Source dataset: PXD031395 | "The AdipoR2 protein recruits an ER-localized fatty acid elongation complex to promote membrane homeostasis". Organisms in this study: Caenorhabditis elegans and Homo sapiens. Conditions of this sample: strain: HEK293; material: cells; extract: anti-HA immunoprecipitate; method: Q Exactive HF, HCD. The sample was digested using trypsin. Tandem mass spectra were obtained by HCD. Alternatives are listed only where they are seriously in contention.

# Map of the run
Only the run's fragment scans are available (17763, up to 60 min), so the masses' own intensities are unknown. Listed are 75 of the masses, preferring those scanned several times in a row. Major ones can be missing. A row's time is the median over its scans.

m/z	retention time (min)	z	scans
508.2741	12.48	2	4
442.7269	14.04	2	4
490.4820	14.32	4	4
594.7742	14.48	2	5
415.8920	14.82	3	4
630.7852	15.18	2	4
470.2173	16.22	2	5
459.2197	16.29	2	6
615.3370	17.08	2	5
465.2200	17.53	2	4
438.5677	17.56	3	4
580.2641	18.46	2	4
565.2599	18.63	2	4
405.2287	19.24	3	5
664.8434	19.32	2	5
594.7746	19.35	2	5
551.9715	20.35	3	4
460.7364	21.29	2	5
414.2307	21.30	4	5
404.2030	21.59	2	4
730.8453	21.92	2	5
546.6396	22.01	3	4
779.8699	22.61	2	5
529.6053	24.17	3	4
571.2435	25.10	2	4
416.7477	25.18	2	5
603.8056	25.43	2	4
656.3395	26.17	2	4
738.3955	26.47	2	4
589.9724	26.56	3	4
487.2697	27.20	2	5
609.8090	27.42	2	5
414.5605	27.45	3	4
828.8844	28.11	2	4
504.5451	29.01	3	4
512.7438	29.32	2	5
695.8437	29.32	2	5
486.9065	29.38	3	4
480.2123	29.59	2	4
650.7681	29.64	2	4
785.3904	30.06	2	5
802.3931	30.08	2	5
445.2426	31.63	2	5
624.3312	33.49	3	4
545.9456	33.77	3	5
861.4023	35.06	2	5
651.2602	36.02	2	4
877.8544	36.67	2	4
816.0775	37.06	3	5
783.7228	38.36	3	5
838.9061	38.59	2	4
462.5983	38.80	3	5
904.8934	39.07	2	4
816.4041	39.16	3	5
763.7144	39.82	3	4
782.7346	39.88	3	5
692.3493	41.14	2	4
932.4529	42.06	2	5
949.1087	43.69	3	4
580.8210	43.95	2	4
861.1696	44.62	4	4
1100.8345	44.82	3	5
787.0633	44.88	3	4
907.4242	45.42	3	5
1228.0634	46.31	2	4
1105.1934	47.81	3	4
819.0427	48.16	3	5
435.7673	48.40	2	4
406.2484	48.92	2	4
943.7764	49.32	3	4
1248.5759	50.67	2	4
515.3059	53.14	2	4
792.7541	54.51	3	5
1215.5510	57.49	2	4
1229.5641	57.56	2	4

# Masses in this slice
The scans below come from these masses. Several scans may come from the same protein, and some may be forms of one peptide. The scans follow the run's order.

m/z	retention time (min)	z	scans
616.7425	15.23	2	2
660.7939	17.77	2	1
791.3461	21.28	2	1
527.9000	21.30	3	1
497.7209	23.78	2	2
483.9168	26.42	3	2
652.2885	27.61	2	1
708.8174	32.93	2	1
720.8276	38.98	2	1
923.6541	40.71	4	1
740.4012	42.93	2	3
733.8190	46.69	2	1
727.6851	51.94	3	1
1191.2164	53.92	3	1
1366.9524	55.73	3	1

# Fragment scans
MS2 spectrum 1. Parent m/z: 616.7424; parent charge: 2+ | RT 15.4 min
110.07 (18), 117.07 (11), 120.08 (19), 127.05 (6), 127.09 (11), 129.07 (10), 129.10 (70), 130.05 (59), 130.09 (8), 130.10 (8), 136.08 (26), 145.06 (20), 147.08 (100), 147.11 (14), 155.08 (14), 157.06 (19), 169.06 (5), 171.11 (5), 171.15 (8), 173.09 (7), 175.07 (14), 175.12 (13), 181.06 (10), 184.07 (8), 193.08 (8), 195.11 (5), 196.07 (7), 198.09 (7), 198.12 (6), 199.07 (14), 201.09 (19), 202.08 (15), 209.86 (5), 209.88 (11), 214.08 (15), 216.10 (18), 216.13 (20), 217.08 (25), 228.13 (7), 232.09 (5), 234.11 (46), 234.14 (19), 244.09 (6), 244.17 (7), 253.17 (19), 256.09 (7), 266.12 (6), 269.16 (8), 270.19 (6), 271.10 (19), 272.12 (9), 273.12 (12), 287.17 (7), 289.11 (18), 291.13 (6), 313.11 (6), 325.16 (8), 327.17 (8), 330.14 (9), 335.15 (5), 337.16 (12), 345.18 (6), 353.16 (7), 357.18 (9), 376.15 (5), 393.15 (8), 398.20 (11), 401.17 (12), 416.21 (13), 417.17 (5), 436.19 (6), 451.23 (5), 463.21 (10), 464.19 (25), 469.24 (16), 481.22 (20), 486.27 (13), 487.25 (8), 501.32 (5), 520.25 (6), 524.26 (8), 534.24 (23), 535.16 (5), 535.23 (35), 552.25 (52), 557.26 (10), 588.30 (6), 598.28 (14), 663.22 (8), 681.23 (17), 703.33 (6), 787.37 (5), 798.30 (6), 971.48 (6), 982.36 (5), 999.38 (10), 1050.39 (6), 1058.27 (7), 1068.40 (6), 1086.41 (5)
Fragment annotation: 147.08: y1, 234.11: y2, 291.13: y3, 681.23: y7, 216.10: b2, 353.16: b3, 481.22: b5, 552.25: b6, 325.16: b7 2+, 798.30: b8, 999.38: b11, 1086.41: b12, 129.07: y1-H2O, 130.05: y1-NH3, 217.08: y2-NH3, 273.12: y3-H2O, 330.14: y4-H2O, 417.17: y5-H2O, 663.22: y7-H2O, 198.09: b2-H2O, 199.07: b2-NH3, 335.15: b3-H2O, 393.15: b4-NH3, 463.21: b5-H2O, 464.19: b5-NH3, 534.24: b6-H2O, 535.23: b6-NH3, 982.36: b11-NH3, 1068.40: b12-H2O, 524.26: a6, 117.07: internal SG-CO, 127.05: internal SG-H2O, 145.06: internal SG, 184.07: internal SGG-H2O, 202.08: internal SGG, 266.12: internal HGA, 289.11: internal SGGS, 337.16: internal HGAA, 535.16: internal PC[Methylthio]SGGS, 110.07: imm. H
Peptide call: QSHGAAPC[Methylthio]SGGSQ
Probability: 0.99
Protein: Protein S100-A7 (S100A7, P31151) (or a close relative)

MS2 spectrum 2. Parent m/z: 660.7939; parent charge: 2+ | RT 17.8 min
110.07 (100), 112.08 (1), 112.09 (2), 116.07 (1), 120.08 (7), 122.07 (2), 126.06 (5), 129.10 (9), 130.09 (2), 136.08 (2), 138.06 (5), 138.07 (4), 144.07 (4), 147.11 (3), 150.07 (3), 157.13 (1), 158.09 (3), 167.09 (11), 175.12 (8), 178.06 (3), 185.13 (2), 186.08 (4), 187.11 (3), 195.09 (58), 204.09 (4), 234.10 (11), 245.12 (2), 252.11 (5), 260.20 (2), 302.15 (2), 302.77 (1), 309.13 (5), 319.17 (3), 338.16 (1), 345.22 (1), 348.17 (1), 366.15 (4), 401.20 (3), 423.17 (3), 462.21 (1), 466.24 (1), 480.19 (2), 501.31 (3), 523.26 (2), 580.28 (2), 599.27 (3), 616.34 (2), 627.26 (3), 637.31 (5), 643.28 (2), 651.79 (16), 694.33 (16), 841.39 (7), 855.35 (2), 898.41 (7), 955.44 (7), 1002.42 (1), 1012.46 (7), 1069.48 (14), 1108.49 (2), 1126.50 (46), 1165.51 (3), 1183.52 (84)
Fragment annotation: 175.12: y1, 319.17: y3, 466.24: y4, 523.26: y5, 580.28: y6, 637.31: y7, 694.33: y8, 841.39: y9, 898.41: y10, 955.44: y11, 1012.46: y12, 1069.48: y13, 1126.50: y14, 1183.52: y15, 195.09: b2, 252.11: b3, 309.13: b4, 366.15: b5, 423.17: b6, 480.19: b7, 627.26: b8, 855.35: b12, 1002.42: b13, 158.09: y1-NH3, 245.12: y2-NH3, 302.15: y3-NH3, 1108.49: y14-H2O, 1165.51: y15-H2O, 234.10: b3-H2O, 167.09: a2, 338.16: a5, 599.27: a8, 651.79: parent-H2O 2+, 110.07: imm. H, 112.09: imm. R-NH3, 120.08: imm. F
Peptide call: HGGGGGGFGGGGFGSR
Probability: 0.99
Protein: Keratin, type II cytoskeletal 2 epidermal (KRT2, P35908) (or a close relative), a common contaminant

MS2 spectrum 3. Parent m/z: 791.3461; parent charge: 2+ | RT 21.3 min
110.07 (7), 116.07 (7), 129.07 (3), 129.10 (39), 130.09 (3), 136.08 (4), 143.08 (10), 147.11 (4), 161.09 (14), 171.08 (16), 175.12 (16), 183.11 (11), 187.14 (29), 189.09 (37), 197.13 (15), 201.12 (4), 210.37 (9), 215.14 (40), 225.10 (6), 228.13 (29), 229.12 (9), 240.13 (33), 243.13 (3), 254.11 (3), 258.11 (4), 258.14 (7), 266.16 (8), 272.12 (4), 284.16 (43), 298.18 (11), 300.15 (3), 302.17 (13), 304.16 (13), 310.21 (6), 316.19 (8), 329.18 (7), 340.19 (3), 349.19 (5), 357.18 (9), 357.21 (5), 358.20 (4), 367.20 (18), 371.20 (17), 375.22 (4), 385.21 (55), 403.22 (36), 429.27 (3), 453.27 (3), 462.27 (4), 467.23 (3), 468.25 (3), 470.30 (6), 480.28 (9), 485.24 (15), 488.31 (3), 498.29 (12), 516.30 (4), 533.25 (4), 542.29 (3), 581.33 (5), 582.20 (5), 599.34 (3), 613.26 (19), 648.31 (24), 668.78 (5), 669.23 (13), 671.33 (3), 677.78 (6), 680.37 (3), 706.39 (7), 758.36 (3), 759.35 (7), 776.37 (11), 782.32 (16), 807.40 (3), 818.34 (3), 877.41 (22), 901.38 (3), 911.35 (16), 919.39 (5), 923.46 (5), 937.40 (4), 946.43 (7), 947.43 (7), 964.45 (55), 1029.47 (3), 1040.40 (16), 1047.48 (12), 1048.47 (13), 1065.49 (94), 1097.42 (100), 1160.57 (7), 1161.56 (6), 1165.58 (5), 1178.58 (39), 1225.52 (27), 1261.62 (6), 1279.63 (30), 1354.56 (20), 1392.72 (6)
Fragment annotation: 175.12: y1, 304.16: y2, 582.20: y4, 669.23: y5, 782.32: y6, 911.35: y7, 1040.40: y8, 1097.42: y9, 1225.52: y10, 613.26: y10 2+, 1354.56: y11, 677.78: y11 2+, 129.07: b2, 228.13: b3, 357.18: b4, 542.29: b6, 671.33: b7, 668.78: y11-H2O 2+, 468.25: b5-NH3, 329.18: a4, 300.15: internal AVE, 357.21: internal VEK
Peptide call: GAVEKGEELSC[Methylthio]EER
Probability: 0.99
Protein: 14-3-3 protein sigma (SFN, P31947)

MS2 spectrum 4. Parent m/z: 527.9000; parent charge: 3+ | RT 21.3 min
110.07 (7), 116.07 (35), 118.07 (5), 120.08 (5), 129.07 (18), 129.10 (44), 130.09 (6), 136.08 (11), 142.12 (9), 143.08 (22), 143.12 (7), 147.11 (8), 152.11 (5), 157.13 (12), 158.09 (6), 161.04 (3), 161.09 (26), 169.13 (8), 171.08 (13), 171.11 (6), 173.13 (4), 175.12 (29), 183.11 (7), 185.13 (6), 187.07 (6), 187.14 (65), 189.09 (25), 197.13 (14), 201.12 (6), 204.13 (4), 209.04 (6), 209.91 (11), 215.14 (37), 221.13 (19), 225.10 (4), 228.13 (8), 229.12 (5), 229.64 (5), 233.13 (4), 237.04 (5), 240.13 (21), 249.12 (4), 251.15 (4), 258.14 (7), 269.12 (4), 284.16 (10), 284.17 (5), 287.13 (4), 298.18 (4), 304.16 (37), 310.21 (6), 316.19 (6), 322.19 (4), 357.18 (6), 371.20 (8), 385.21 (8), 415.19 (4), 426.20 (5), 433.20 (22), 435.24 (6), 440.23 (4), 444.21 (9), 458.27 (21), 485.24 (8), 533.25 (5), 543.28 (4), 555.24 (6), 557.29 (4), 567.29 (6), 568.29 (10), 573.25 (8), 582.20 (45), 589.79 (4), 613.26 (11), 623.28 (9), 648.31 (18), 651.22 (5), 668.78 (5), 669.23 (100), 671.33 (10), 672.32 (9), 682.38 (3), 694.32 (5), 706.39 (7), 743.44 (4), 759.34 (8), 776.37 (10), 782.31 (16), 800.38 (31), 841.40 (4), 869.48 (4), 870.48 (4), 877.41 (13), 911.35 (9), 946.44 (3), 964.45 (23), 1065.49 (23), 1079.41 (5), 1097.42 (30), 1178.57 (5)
The same neutral mass as scan 3, in a different charge state and at about the same time. Shared peaks include scan 3's y1, y2, y4, y5, y6, y7, y9 and y10 2+.
Fragment annotation: 175.12: y1, 304.16: y2, 433.20: y3, 582.20: y4, 669.23: y5, 782.31: y6, 911.35: y7, 1097.42: y9, 613.26: y10 2+, 129.07: b2, 228.13: b3, 357.18: b4, 671.33: b7, 800.38: b8, 158.09: y1-NH3, 287.13: y2-NH3, 415.19: y3-H2O, 651.22: y5-H2O, 1079.41: y9-H2O, 668.78: y11-H2O 2+, 444.21: internal EKGE
Peptide call: GAVEKGEELSC[Methylthio]EER
Probability: 0.99
Protein: 14-3-3 protein sigma (SFN, P31947)

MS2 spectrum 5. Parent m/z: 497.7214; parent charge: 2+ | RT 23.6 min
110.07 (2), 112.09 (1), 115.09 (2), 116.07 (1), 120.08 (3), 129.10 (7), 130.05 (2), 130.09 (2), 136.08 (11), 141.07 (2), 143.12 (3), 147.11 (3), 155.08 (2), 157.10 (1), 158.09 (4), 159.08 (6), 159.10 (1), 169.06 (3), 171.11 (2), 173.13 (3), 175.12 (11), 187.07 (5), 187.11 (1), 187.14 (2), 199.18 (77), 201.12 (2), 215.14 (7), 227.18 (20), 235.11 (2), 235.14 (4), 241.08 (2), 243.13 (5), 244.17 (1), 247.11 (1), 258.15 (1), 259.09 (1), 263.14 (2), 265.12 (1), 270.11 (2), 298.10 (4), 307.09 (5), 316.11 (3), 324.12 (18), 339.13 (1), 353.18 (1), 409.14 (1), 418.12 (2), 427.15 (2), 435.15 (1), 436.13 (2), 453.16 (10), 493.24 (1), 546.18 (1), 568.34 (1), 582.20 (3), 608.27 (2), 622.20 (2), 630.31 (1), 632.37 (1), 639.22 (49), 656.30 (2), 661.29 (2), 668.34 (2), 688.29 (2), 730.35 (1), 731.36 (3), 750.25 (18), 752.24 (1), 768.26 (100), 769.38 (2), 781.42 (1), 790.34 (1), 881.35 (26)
Fragment annotation: 175.12: y1, 324.12: y2, 453.16: y3, 582.20: y4, 639.22: y5, 768.26: y6, 881.35: y7, 227.18: b2, 158.09: y1-NH3, 307.09: y2-NH3, 435.15: y3-H2O, 436.13: y3-NH3, 622.20: y5-NH3, 750.25: y6-H2O, 199.18: a2, 159.08: internal EG-CO, 169.06: internal EG-H2O, 187.07: internal EG, 215.14: internal LE-CO, 241.08: internal EE-H2O, 243.13: internal LE, 259.09: internal EE, 298.10: internal EGE-H2O, 316.11: internal EGE, 112.09: imm. R-NH3
Peptide call: LLEGEEC[Methylthio]R
Probability: 0.99
Protein: Keratin, type II cytoskeletal 2 epidermal (KRT2, P35908) (or a close relative), a common contaminant

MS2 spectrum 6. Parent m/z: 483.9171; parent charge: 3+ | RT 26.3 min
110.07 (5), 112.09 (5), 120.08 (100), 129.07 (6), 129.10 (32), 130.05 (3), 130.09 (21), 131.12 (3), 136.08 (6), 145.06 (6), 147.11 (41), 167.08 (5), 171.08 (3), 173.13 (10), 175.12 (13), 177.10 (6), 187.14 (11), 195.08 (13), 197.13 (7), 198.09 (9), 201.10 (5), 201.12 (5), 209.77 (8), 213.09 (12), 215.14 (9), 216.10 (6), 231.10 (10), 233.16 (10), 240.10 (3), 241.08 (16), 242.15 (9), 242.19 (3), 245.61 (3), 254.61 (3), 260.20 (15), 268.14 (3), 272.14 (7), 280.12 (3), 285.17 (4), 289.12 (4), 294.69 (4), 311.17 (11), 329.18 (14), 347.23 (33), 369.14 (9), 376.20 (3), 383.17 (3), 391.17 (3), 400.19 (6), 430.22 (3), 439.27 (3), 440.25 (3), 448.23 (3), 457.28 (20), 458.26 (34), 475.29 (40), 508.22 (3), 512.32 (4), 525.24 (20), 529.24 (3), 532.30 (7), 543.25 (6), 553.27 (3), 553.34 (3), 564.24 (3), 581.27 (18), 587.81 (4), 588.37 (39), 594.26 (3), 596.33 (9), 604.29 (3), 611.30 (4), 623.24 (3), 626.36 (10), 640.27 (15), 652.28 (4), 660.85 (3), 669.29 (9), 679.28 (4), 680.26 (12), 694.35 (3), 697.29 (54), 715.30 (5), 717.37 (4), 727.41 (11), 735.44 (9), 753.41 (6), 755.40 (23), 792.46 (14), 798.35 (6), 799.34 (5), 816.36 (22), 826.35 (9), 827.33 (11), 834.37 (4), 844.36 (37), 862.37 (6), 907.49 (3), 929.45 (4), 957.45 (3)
Fragment annotation: 147.11: y1, 260.20: y2, 596.33: y9 2+, 660.85: y10 2+, 816.36: b6, 929.45: b7, 129.10: y1-H2O, 130.09: y1-NH3, 242.19: y2-H2O, 587.81: y9-NH3 2+, 241.08: b2-H2O, 798.35: b6-H2O, 231.10: a2, 110.07: imm. H, 120.08: imm. F, 136.08: imm. Y
Peptide call: EEIQYH[Oxidation]LNFLK
Probability: 0.55
Next best: LNNQC[Methylthio]ELLSQLK picked at isotope +1 0.05
More than one peptide fits the precursor and some of the fragments.
Protein: Centromere protein Q (CENPQ, Q7L2Z9), if the peptide is right

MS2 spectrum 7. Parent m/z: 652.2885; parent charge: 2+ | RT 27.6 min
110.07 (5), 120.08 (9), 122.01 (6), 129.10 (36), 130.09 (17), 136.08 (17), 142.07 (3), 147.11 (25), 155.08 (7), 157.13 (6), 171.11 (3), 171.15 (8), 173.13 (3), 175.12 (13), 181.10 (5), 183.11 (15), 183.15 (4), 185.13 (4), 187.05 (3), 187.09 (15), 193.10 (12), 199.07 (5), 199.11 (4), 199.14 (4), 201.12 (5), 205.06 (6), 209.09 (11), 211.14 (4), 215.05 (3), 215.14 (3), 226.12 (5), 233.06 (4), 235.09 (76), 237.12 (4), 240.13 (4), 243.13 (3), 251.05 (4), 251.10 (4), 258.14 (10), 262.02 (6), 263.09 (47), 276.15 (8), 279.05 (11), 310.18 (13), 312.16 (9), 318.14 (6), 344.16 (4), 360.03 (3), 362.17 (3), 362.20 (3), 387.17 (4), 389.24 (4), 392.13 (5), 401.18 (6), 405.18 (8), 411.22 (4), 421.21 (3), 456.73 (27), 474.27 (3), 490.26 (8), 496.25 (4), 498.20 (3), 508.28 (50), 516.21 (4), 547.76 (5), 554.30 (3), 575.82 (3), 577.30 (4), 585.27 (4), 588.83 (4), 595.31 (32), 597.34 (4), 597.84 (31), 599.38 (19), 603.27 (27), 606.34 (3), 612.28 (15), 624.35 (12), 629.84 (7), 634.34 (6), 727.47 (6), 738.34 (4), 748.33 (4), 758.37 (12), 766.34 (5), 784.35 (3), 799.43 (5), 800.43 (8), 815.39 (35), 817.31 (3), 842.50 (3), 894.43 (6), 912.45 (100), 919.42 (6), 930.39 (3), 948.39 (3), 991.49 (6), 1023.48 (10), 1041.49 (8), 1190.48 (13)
Fragment annotation: 147.11: y1, 310.18: y2, 411.22: y3, 508.28: y4, 595.31: y5, 758.37: y6, 815.39: y7, 912.45: y8, 456.73: y8 2+, 1041.49: y9, 1190.48: y10, 263.09: b2, 392.13: b3, 129.10: y1-H2O, 130.09: y1-NH3, 490.26: y4-H2O, 577.30: y5-H2O, 894.43: y8-H2O, 1023.48: y9-H2O, 235.09: a2, 155.08: internal PG, 171.11: internal PT-CO, 181.10: internal PT-H2O, 199.11: internal PT, 251.05: internal C[Methylthio]E-CO, 251.10: internal YS, 279.05: internal C[Methylthio]E, 318.14: internal PGY, 344.16: internal PTY-H2O, 362.17: internal PTY, 405.18: internal PGYS, 136.08: imm. Y
Peptide call: IC[Methylthio]EPGYSPTYK
Probability: 0.99
Protein: Cathepsin B (CTSB, P07858)

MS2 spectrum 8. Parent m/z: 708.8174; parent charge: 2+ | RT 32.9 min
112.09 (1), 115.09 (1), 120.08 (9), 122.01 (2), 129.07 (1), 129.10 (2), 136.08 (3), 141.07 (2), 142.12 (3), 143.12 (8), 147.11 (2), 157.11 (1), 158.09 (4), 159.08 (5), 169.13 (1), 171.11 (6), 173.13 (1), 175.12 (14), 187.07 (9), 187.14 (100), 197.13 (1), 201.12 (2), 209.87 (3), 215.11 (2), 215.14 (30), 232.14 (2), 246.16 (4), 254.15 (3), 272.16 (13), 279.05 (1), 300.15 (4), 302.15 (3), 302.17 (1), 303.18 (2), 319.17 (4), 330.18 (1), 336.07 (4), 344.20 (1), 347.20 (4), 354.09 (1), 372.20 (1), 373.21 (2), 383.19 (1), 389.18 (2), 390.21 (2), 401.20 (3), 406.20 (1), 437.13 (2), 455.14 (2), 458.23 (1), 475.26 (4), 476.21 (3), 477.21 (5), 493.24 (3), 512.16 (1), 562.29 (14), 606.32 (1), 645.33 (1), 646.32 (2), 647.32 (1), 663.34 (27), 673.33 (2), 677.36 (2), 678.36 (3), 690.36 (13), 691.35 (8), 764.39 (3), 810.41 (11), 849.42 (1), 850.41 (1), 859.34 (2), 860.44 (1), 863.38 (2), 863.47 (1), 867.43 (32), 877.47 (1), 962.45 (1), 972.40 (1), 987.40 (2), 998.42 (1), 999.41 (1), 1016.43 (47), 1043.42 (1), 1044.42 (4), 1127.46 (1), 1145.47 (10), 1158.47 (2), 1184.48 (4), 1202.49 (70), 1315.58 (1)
Fragment annotation: 175.12: y1, 246.16: y2, 347.20: y3, 475.26: y4, 562.29: y5, 663.34: y6, 810.41: y7, 867.43: y8, 1016.43: y9, 1145.47: y10, 1202.49: y11, 1315.58: y12, 215.14: b2, 272.16: b3, 401.20: b4, 157.11: y1-H2O, 158.09: y1-NH3, 330.18: y3-NH3, 458.23: y4-NH3, 645.33: y6-H2O, 849.42: y8-H2O, 850.41: y8-NH3, 998.42: y9-H2O, 999.41: y9-NH3, 1127.46: y10-H2O, 1184.48: y11-H2O, 197.13: b2-H2O, 254.15: b3-H2O, 383.19: b4-H2O, 187.14: a2, 373.21: a4, 143.12: internal LG-CO, 159.08: internal GE-CO, 171.11: internal LG, 187.07: internal GE, 279.05: internal EC[Methylthio], 300.15: internal LGE, 336.07: internal GEC[Methylthio], 354.09: internal C[Methylthio]GF, 455.14: internal C[Methylthio]GFT, 112.09: imm. R-NH3, 120.08: imm. F
Peptide call: TLGEC[Methylthio]GFTSQTAR
Probability: 0.99
Protein: Elongin-B (ELOB, Q15370)

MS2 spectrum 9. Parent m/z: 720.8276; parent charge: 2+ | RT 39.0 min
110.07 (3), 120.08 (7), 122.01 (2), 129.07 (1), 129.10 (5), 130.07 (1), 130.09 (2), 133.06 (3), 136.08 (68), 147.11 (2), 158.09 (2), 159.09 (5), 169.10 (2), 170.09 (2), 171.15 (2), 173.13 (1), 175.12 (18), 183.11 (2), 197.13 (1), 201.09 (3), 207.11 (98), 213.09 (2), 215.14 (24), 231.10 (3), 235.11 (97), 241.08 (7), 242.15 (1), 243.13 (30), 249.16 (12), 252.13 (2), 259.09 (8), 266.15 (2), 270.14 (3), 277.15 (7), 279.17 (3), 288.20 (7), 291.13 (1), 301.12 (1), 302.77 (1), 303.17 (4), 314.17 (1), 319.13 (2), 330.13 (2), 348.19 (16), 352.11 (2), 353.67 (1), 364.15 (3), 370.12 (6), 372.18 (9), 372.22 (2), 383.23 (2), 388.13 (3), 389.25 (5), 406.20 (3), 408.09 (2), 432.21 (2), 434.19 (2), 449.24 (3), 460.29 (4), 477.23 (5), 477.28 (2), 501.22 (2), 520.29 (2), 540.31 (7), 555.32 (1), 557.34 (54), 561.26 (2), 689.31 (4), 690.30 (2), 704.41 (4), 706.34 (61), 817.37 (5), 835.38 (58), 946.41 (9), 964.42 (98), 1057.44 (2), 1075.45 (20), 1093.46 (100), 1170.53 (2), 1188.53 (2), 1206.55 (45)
Fragment annotation: 175.12: y1, 288.20: y2, 389.25: y3, 460.29: y4, 557.34: y5, 706.34: y6, 353.67: y6 2+, 835.38: y7, 964.42: y8, 1093.46: y9, 1206.55: y10, 235.11: b2, 348.19: b3, 477.23: b4, 158.09: y1-NH3, 372.22: y3-NH3, 540.31: y5-NH3, 689.31: y6-NH3, 817.37: y7-H2O, 946.41: y8-H2O, 1075.45: y9-H2O, 1188.53: y10-H2O, 207.11: a2, 449.24: a4, 169.10: internal PA, 197.13: internal TL-H2O, 215.14: internal TL, 231.10: internal EE-CO, 241.08: internal EE-H2O, 243.13: internal LE, 249.16: internal YL-CO, 252.13: internal PAT-H2O, 259.09: internal EE, 270.14: internal PAT, 277.15: internal YL, 370.12: internal EEE-H2O, 372.18: internal LEE, 383.23: internal PATL, 388.13: internal EEE, 406.20: internal YLE, 408.09: internal EEC[Methylthio], 501.22: internal LEEE, 136.08: imm. Y
Peptide call: AYLEEEC[Methylthio]PATLR
Probability: 0.99
Protein: Zinc-alpha-2-glycoprotein (AZGP1, P25311)

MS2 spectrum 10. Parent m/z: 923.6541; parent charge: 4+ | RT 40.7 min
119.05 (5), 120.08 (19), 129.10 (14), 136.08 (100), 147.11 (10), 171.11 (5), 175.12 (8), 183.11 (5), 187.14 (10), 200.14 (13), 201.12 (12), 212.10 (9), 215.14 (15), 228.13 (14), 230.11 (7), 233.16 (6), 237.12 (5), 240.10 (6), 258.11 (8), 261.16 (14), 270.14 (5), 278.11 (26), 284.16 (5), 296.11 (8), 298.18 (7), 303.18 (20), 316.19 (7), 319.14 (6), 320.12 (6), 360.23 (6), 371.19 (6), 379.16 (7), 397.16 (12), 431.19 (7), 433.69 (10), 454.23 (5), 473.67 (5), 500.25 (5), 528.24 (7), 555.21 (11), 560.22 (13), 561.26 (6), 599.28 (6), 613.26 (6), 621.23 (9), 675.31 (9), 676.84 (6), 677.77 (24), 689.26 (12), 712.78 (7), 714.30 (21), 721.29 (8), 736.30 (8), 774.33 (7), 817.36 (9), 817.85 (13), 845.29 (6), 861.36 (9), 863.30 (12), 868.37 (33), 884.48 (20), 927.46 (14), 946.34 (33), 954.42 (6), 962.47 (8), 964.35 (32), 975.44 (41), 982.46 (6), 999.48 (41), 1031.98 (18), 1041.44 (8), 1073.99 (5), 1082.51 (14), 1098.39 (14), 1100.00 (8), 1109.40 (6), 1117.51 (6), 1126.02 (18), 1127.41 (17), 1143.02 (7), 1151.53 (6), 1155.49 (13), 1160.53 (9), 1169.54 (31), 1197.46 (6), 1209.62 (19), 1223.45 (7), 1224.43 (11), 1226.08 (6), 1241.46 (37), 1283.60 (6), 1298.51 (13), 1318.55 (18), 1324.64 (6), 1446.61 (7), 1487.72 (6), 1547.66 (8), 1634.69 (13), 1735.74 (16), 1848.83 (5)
Fragment annotation: 147.11: y1, 296.11: y2, 397.16: y3, 560.22: y4, 689.26: y5, 817.36: y6, 954.42: y7, 1041.44: y8, 1155.49: y9, 1318.55: y10, 1446.61: y11, 1547.66: y12, 774.33: y12 2+, 1634.69: y13, 817.85: y13 2+, 1735.74: y14, 868.37: y14 2+, 1848.83: y15, 975.44: y16 2+, 1031.98: y17 2+, 1082.51: y18 2+, 1126.02: y19 2+, 1169.54: y20 2+, 1226.08: y21 2+, 528.24: b5, 599.28: b6, 714.30: b7, 863.30: b8, 964.35: b9, 1127.41: b10, 1241.46: b11, 129.10: y1-H2O, 1073.99: y18-NH3 2+, 1117.51: y19-NH3 2+, 1160.53: y20-H2O 2+, 845.29: b8-H2O, 946.34: b9-H2O, 1109.40: b10-H2O, 1223.45: b11-H2O, 1224.43: b11-NH3, 171.11: a2, 500.25: a5, 183.11: internal LS-H2O, 187.14: internal TL-CO, 200.14: internal NL-CO, 201.12: internal LS, 212.10: internal TQ-H2O, 215.14: internal TL, 228.13: internal NL, 230.11: internal TQ, 278.11: internal YN, 298.18: internal TLT-H2O, 316.19: internal TLT, 379.16: internal TYN, 613.26: internal PQNSAD, 136.08: imm. Y
Peptide call: TPQNSADC[Methylthio]TYNLSSTLTLTSTQYNSHKEYTC[Methylthio]K
Probability: 0.95

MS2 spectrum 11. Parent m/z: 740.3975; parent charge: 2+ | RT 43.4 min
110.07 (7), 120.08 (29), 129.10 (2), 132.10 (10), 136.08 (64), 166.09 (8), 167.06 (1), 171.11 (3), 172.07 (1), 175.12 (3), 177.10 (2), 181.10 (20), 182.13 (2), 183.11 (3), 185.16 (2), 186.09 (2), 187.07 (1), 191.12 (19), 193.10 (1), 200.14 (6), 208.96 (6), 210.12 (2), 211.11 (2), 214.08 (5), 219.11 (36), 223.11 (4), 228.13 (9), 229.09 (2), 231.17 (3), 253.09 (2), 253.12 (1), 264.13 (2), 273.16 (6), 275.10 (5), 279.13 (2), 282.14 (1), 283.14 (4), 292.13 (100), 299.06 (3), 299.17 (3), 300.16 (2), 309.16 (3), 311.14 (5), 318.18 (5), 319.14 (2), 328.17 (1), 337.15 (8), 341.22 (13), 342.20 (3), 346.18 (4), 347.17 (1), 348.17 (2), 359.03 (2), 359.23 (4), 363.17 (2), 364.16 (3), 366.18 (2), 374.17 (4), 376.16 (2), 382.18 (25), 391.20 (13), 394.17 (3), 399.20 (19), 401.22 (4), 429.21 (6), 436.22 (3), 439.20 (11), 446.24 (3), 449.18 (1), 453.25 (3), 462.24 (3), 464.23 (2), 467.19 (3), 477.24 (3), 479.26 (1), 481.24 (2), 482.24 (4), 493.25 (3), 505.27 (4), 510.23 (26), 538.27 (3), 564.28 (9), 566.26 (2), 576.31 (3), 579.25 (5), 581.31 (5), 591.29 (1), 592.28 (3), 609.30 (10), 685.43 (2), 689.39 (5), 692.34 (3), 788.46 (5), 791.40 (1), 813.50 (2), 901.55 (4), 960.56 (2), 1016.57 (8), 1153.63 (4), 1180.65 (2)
Fragment annotation: no assignments
Peptide call: unidentified

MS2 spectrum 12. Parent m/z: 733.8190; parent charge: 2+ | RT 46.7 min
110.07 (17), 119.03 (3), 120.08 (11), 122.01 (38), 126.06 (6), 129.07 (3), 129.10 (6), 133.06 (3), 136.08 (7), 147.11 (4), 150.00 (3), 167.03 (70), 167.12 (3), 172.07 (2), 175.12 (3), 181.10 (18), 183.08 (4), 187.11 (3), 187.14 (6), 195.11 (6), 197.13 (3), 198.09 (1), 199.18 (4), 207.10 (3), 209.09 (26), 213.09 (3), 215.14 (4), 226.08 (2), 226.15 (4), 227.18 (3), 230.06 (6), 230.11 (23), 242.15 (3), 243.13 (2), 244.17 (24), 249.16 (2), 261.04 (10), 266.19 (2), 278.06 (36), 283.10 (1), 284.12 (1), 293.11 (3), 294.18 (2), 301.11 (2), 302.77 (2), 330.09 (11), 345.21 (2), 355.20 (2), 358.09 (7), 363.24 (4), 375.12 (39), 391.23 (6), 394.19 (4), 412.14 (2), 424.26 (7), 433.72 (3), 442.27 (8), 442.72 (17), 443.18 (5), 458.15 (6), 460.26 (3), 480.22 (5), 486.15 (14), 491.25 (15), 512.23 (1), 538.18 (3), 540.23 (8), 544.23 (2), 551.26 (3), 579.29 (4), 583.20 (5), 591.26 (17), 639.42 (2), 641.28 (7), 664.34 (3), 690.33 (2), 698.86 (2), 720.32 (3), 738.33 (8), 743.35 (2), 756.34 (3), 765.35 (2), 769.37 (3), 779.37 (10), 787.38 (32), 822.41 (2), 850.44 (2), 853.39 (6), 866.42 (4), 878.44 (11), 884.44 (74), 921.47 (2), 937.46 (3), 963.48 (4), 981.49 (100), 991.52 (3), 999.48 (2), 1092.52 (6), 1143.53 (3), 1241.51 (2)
Fragment annotation: 147.11: y1, 244.17: y2, 345.21: y3, 442.27: y4, 591.26: y5, 690.33: y6, 787.38: y7, 394.19: y7 2+, 884.44: y8, 442.72: y8 2+, 981.49: y9, 491.25: y9 2+, 209.09: b2, 358.09: b3, 486.15: b4, 583.20: b5, 129.10: y1-H2O, 226.15: y2-H2O, 424.26: y4-H2O, 769.37: y7-H2O, 866.42: y8-H2O, 433.72: y8-H2O 2+, 963.48: y9-H2O, 1092.52: y10-NH3, 1241.51: y11-NH3, 181.10: a2, 330.09: a3, 458.15: a4, 167.12: internal PP-CO, 195.11: internal PP, 197.13: internal PV, 278.06: internal C[Methylthio]Q, 294.18: internal PPV, 375.12: internal PC[Methylthio]Q, 391.23: internal PPPV, 443.18: internal PPVC[Methylthio], 540.23: internal PPPVC[Methylthio], 544.23: internal PVC[Methylthio]PT, 641.28: internal PPVC[Methylthio]PT
Peptide call: [Gln->pyro-Glu]-QPC[Methylthio]QPPPVC[Methylthio]PTPK
Probability: 0.99
Protein: Small proline-rich protein 2G (SPRR2G, Q9BYE4) (or a close relative)

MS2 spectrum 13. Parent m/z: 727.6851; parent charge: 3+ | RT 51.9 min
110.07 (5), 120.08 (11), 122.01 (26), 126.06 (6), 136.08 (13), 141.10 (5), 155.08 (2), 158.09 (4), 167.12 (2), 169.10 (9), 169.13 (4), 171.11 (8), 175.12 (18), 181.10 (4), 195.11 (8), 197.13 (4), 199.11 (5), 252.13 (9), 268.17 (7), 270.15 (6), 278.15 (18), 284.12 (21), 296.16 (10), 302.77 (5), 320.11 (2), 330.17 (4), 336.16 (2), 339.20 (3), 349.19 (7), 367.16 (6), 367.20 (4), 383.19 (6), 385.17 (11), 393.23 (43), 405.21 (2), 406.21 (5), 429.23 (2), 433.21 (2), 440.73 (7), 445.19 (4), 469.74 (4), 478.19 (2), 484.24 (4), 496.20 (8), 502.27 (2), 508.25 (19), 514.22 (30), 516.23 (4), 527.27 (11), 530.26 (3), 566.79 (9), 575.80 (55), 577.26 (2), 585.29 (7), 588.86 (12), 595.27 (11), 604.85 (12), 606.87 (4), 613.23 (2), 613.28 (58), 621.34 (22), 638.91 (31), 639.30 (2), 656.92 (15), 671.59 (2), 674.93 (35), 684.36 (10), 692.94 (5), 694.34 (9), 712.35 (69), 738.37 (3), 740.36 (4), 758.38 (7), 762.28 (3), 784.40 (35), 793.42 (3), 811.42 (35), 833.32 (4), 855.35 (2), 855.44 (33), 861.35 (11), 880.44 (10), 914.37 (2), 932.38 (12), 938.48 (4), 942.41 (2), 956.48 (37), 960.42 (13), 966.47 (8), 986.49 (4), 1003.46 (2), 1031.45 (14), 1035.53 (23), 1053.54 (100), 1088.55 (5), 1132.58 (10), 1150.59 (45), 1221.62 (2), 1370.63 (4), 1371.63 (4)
Fragment annotation: 175.12: y1, 393.23: y3, 508.25: y4, 621.34: y5, 784.40: y6, 855.44: y7, 956.48: y8, 1053.54: y9, 527.27: y9 2+, 1150.59: y10, 575.80: y10 2+, 1221.62: y11, 1370.63: y12, 197.13: b2, 268.17: b3, 383.19: b4, 484.24: b5, 613.28: b6, 712.35: b7, 811.42: b8, 960.42: b9, 1031.45: b10, 158.09: y1-NH3, 938.48: y8-H2O, 469.74: y8-H2O 2+, 1035.53: y9-H2O, 1132.58: y10-H2O, 566.79: y10-H2O 2+, 595.27: b6-H2O, 694.34: b7-H2O, 793.42: b8-H2O, 942.41: b9-H2O, 169.13: a2, 585.29: a6, 684.36: a7, 1003.46: a10, 141.10: internal PA-CO, 167.12: internal PP-CO, 169.10: internal PA, 171.11: internal PT-CO, 181.10: internal PT-H2O, 195.11: internal PP, 199.11: internal PT, 252.13: internal PTA-H2O, 270.15: internal PTA, 278.15: internal PPT-H2O, 284.12: internal PAD, 296.16: internal PPT, 320.11: internal VC[Methylthio]A, 330.17: internal TEV, 336.16: internal TAY, 367.20: internal APPT, 385.17: internal PADT, 429.23: internal TEVV, 433.21: internal PTAY, 445.19: internal DTEV, 514.22: internal PADTE, 530.26: internal PPTAY, 120.08: imm. F, 136.08: imm. Y, 1371.63: y12 13C
Peptide call: VPADTEVVC[Methylthio]APPTAYIDFAR
Probability: 0.98
Protein: Triosephosphate isomerase (TPI1, P60174)

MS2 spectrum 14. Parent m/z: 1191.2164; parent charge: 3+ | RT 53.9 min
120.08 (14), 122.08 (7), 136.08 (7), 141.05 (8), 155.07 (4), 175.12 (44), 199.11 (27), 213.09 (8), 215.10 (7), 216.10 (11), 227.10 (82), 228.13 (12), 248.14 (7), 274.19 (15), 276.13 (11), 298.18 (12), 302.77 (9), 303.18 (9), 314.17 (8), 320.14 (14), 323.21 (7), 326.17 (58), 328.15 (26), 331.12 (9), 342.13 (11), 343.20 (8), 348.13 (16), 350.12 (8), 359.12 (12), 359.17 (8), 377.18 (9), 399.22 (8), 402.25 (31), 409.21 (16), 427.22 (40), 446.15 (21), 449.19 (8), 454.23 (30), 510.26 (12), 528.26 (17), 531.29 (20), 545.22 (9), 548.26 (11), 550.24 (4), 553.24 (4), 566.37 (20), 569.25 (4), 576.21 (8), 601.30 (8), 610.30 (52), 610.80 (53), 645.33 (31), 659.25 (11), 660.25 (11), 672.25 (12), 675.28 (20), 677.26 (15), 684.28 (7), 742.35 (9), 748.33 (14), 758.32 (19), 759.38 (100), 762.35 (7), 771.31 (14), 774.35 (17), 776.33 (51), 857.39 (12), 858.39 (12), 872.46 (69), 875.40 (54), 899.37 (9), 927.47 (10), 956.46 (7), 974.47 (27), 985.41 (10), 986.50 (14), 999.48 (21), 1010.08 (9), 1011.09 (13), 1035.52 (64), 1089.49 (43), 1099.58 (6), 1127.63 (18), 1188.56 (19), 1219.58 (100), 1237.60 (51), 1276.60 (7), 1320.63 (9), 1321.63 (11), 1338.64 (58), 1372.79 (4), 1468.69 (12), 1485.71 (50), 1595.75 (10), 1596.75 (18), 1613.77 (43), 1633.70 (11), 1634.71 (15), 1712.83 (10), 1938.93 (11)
Fragment annotation: 175.12: y1, 274.19: y2, 402.25: y3, 531.29: y4, 645.33: y5, 759.38: y6, 872.46: y7, 1035.52: y8, 1237.60: y9, 1338.64: y10, 1485.71: y11, 1613.77: y12, 1712.83: y13, 1938.93: y15, 199.11: b2, 328.15: b3, 427.22: b4, 528.26: b5, 677.26: b6, 776.33: b7, 875.40: b8, 974.47: b9, 1089.49: b10, 1188.56: b11, 1633.70: b15, 742.35: y6-NH3, 1219.58: y9-H2O, 610.30: y9-H2O 2+, 1320.63: y10-H2O, 1321.63: y10-NH3, 1468.69: y11-NH3, 1595.75: y12-H2O, 1596.75: y12-NH3, 409.21: b4-H2O, 510.26: b5-H2O, 659.25: b6-H2O, 758.32: b7-H2O, 857.39: b8-H2O, 956.46: b9-H2O, 399.22: a4, 748.33: a7, 213.09: internal DP, 215.10: internal VD, 216.10: internal SQ, 227.10: internal PE, 228.13: internal VQ, 248.14: internal QF-CO, 276.13: internal QF, 314.17: internal VVD, 326.17: internal PEV, 331.12: internal SQD, 342.13: internal DPE, 350.12: internal VTC[Methylthio], 359.12: internal QDD, 359.17: internal QFT-H2O, 377.18: internal QFT, 446.15: internal SQDD, 449.19: internal VTC[Methylthio]V, 454.23: internal PEVQ, 576.21: internal PEVTC[Methylthio], 601.30: internal PEVQF, 675.28: internal PEVTC[Methylthio]V, 120.08: imm. F, 136.08: imm. Y, 610.80: y9-H2O 2+ 13C, 858.39: b8-H2O 13C, 1634.71: b15 13C
Peptide call: TPEVTC[Methylthio]VVVDVSQDDPEVQFTW[Oxidation]YINNEQVR
Probability: 0.90

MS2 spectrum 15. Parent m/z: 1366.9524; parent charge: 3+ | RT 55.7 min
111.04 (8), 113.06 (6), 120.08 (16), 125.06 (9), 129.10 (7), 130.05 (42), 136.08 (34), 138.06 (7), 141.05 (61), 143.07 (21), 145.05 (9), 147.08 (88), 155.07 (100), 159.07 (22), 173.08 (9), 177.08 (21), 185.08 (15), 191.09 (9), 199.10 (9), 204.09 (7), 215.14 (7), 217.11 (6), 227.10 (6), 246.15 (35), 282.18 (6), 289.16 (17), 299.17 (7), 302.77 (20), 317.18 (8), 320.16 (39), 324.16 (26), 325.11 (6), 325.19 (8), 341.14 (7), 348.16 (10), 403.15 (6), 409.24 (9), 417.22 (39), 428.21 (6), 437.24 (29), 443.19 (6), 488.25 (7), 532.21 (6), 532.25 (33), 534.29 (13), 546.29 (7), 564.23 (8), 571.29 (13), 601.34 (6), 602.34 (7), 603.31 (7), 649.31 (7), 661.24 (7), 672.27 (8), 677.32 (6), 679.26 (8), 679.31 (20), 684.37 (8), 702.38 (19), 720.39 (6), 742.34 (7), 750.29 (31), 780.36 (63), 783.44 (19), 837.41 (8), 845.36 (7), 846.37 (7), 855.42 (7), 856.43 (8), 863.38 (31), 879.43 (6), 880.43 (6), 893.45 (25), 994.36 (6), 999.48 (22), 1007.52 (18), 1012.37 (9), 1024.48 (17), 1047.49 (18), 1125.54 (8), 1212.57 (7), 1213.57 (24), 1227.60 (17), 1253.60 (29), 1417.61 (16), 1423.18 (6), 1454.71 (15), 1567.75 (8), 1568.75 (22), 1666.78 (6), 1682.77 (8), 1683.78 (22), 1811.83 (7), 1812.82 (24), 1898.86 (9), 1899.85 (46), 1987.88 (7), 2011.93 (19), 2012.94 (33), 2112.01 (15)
Fragment annotation: 147.08: y1, 246.15: y2, 317.18: y3, 1417.61: y14, 1212.57: y23 2+, 403.15: b4, 679.26: b6, 750.29: b7, 863.38: b8, 1012.37: b9, 130.05: y1-NH3, 299.17: y3-H2O, 428.21: y4-NH3, 742.34: y7-NH3, 532.21: b5-H2O, 661.24: b6-H2O, 845.36: b8-H2O, 994.36: b9-H2O, 324.16: internal PPE, 341.14: internal PQD, 348.16: internal FEA, 437.24: internal PPEL, 443.19: internal ANEQ, 534.29: internal PPELP, 571.29: internal PDVMK, 649.31: internal PPELPD, 120.08: imm. F, 846.37: b8-H2O 13C
Peptide call: ADDTFEALC[Methylthio]IEPFSSPPELPDVMKPQDSGSSANEQAVQ picked at isotope +3
Probability: 0.90
Protein: Elongin-B (ELOB, Q15370)

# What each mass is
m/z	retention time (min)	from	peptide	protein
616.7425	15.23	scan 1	QSHGAAPC[Methylthio]SGGSQ	S100A7 (or a close relative)
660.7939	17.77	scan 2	HGGGGGGFGGGGFGSR	KRT2 (or a close relative), a contaminant
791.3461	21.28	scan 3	GAVEKGEELSC[Methylthio]EER	SFN
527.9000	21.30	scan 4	GAVEKGEELSC[Methylthio]EER	SFN
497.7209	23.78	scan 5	LLEGEEC[Methylthio]R	KRT2 (or a close relative), a contaminant
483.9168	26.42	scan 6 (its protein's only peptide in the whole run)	EEIQYH[Oxidation]LNFLK (uncertain)	CENPQ, if the peptide is right (rests on one peptide)
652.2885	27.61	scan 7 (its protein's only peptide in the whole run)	IC[Methylthio]EPGYSPTYK	CTSB (rests on one peptide)
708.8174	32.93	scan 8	TLGEC[Methylthio]GFTSQTAR	ELOB
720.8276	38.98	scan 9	AYLEEEC[Methylthio]PATLR	AZGP1
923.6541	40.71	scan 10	TPQNSADC[Methylthio]TYNLSSTLTLTSTQYNSHKEYTC[Methylthio]K	-
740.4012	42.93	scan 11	unassigned	-
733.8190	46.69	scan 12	[Gln->pyro-Glu]-QPC[Methylthio]QPPPVC[Methylthio]PTPK	SPRR2G (or a close relative)
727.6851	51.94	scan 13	VPADTEVVC[Methylthio]APPTAYIDFAR	TPI1
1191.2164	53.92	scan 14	TPEVTC[Methylthio]VVVDVSQDDPEVQFTW[Oxidation]YINNEQVR	-
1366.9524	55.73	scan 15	ADDTFEALC[Methylthio]IEPFSSPPELPDVMKPQDSGSSANEQAVQ picked at isotope +3	ELOB

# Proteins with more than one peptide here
- Scans 2 and 5: 2 peptides of Keratin, type II cytoskeletal 2 epidermal (KRT2, P35908), a common contaminant. These scans cover residues 46-61 and 483-490 of its 639 residues. 1 of the peptides could also come from a close relative.
- Scans 8 and 15: 2 peptides of Elongin-B (ELOB, Q15370). These scans cover residues 56-68 and 81-118 of its 118 residues.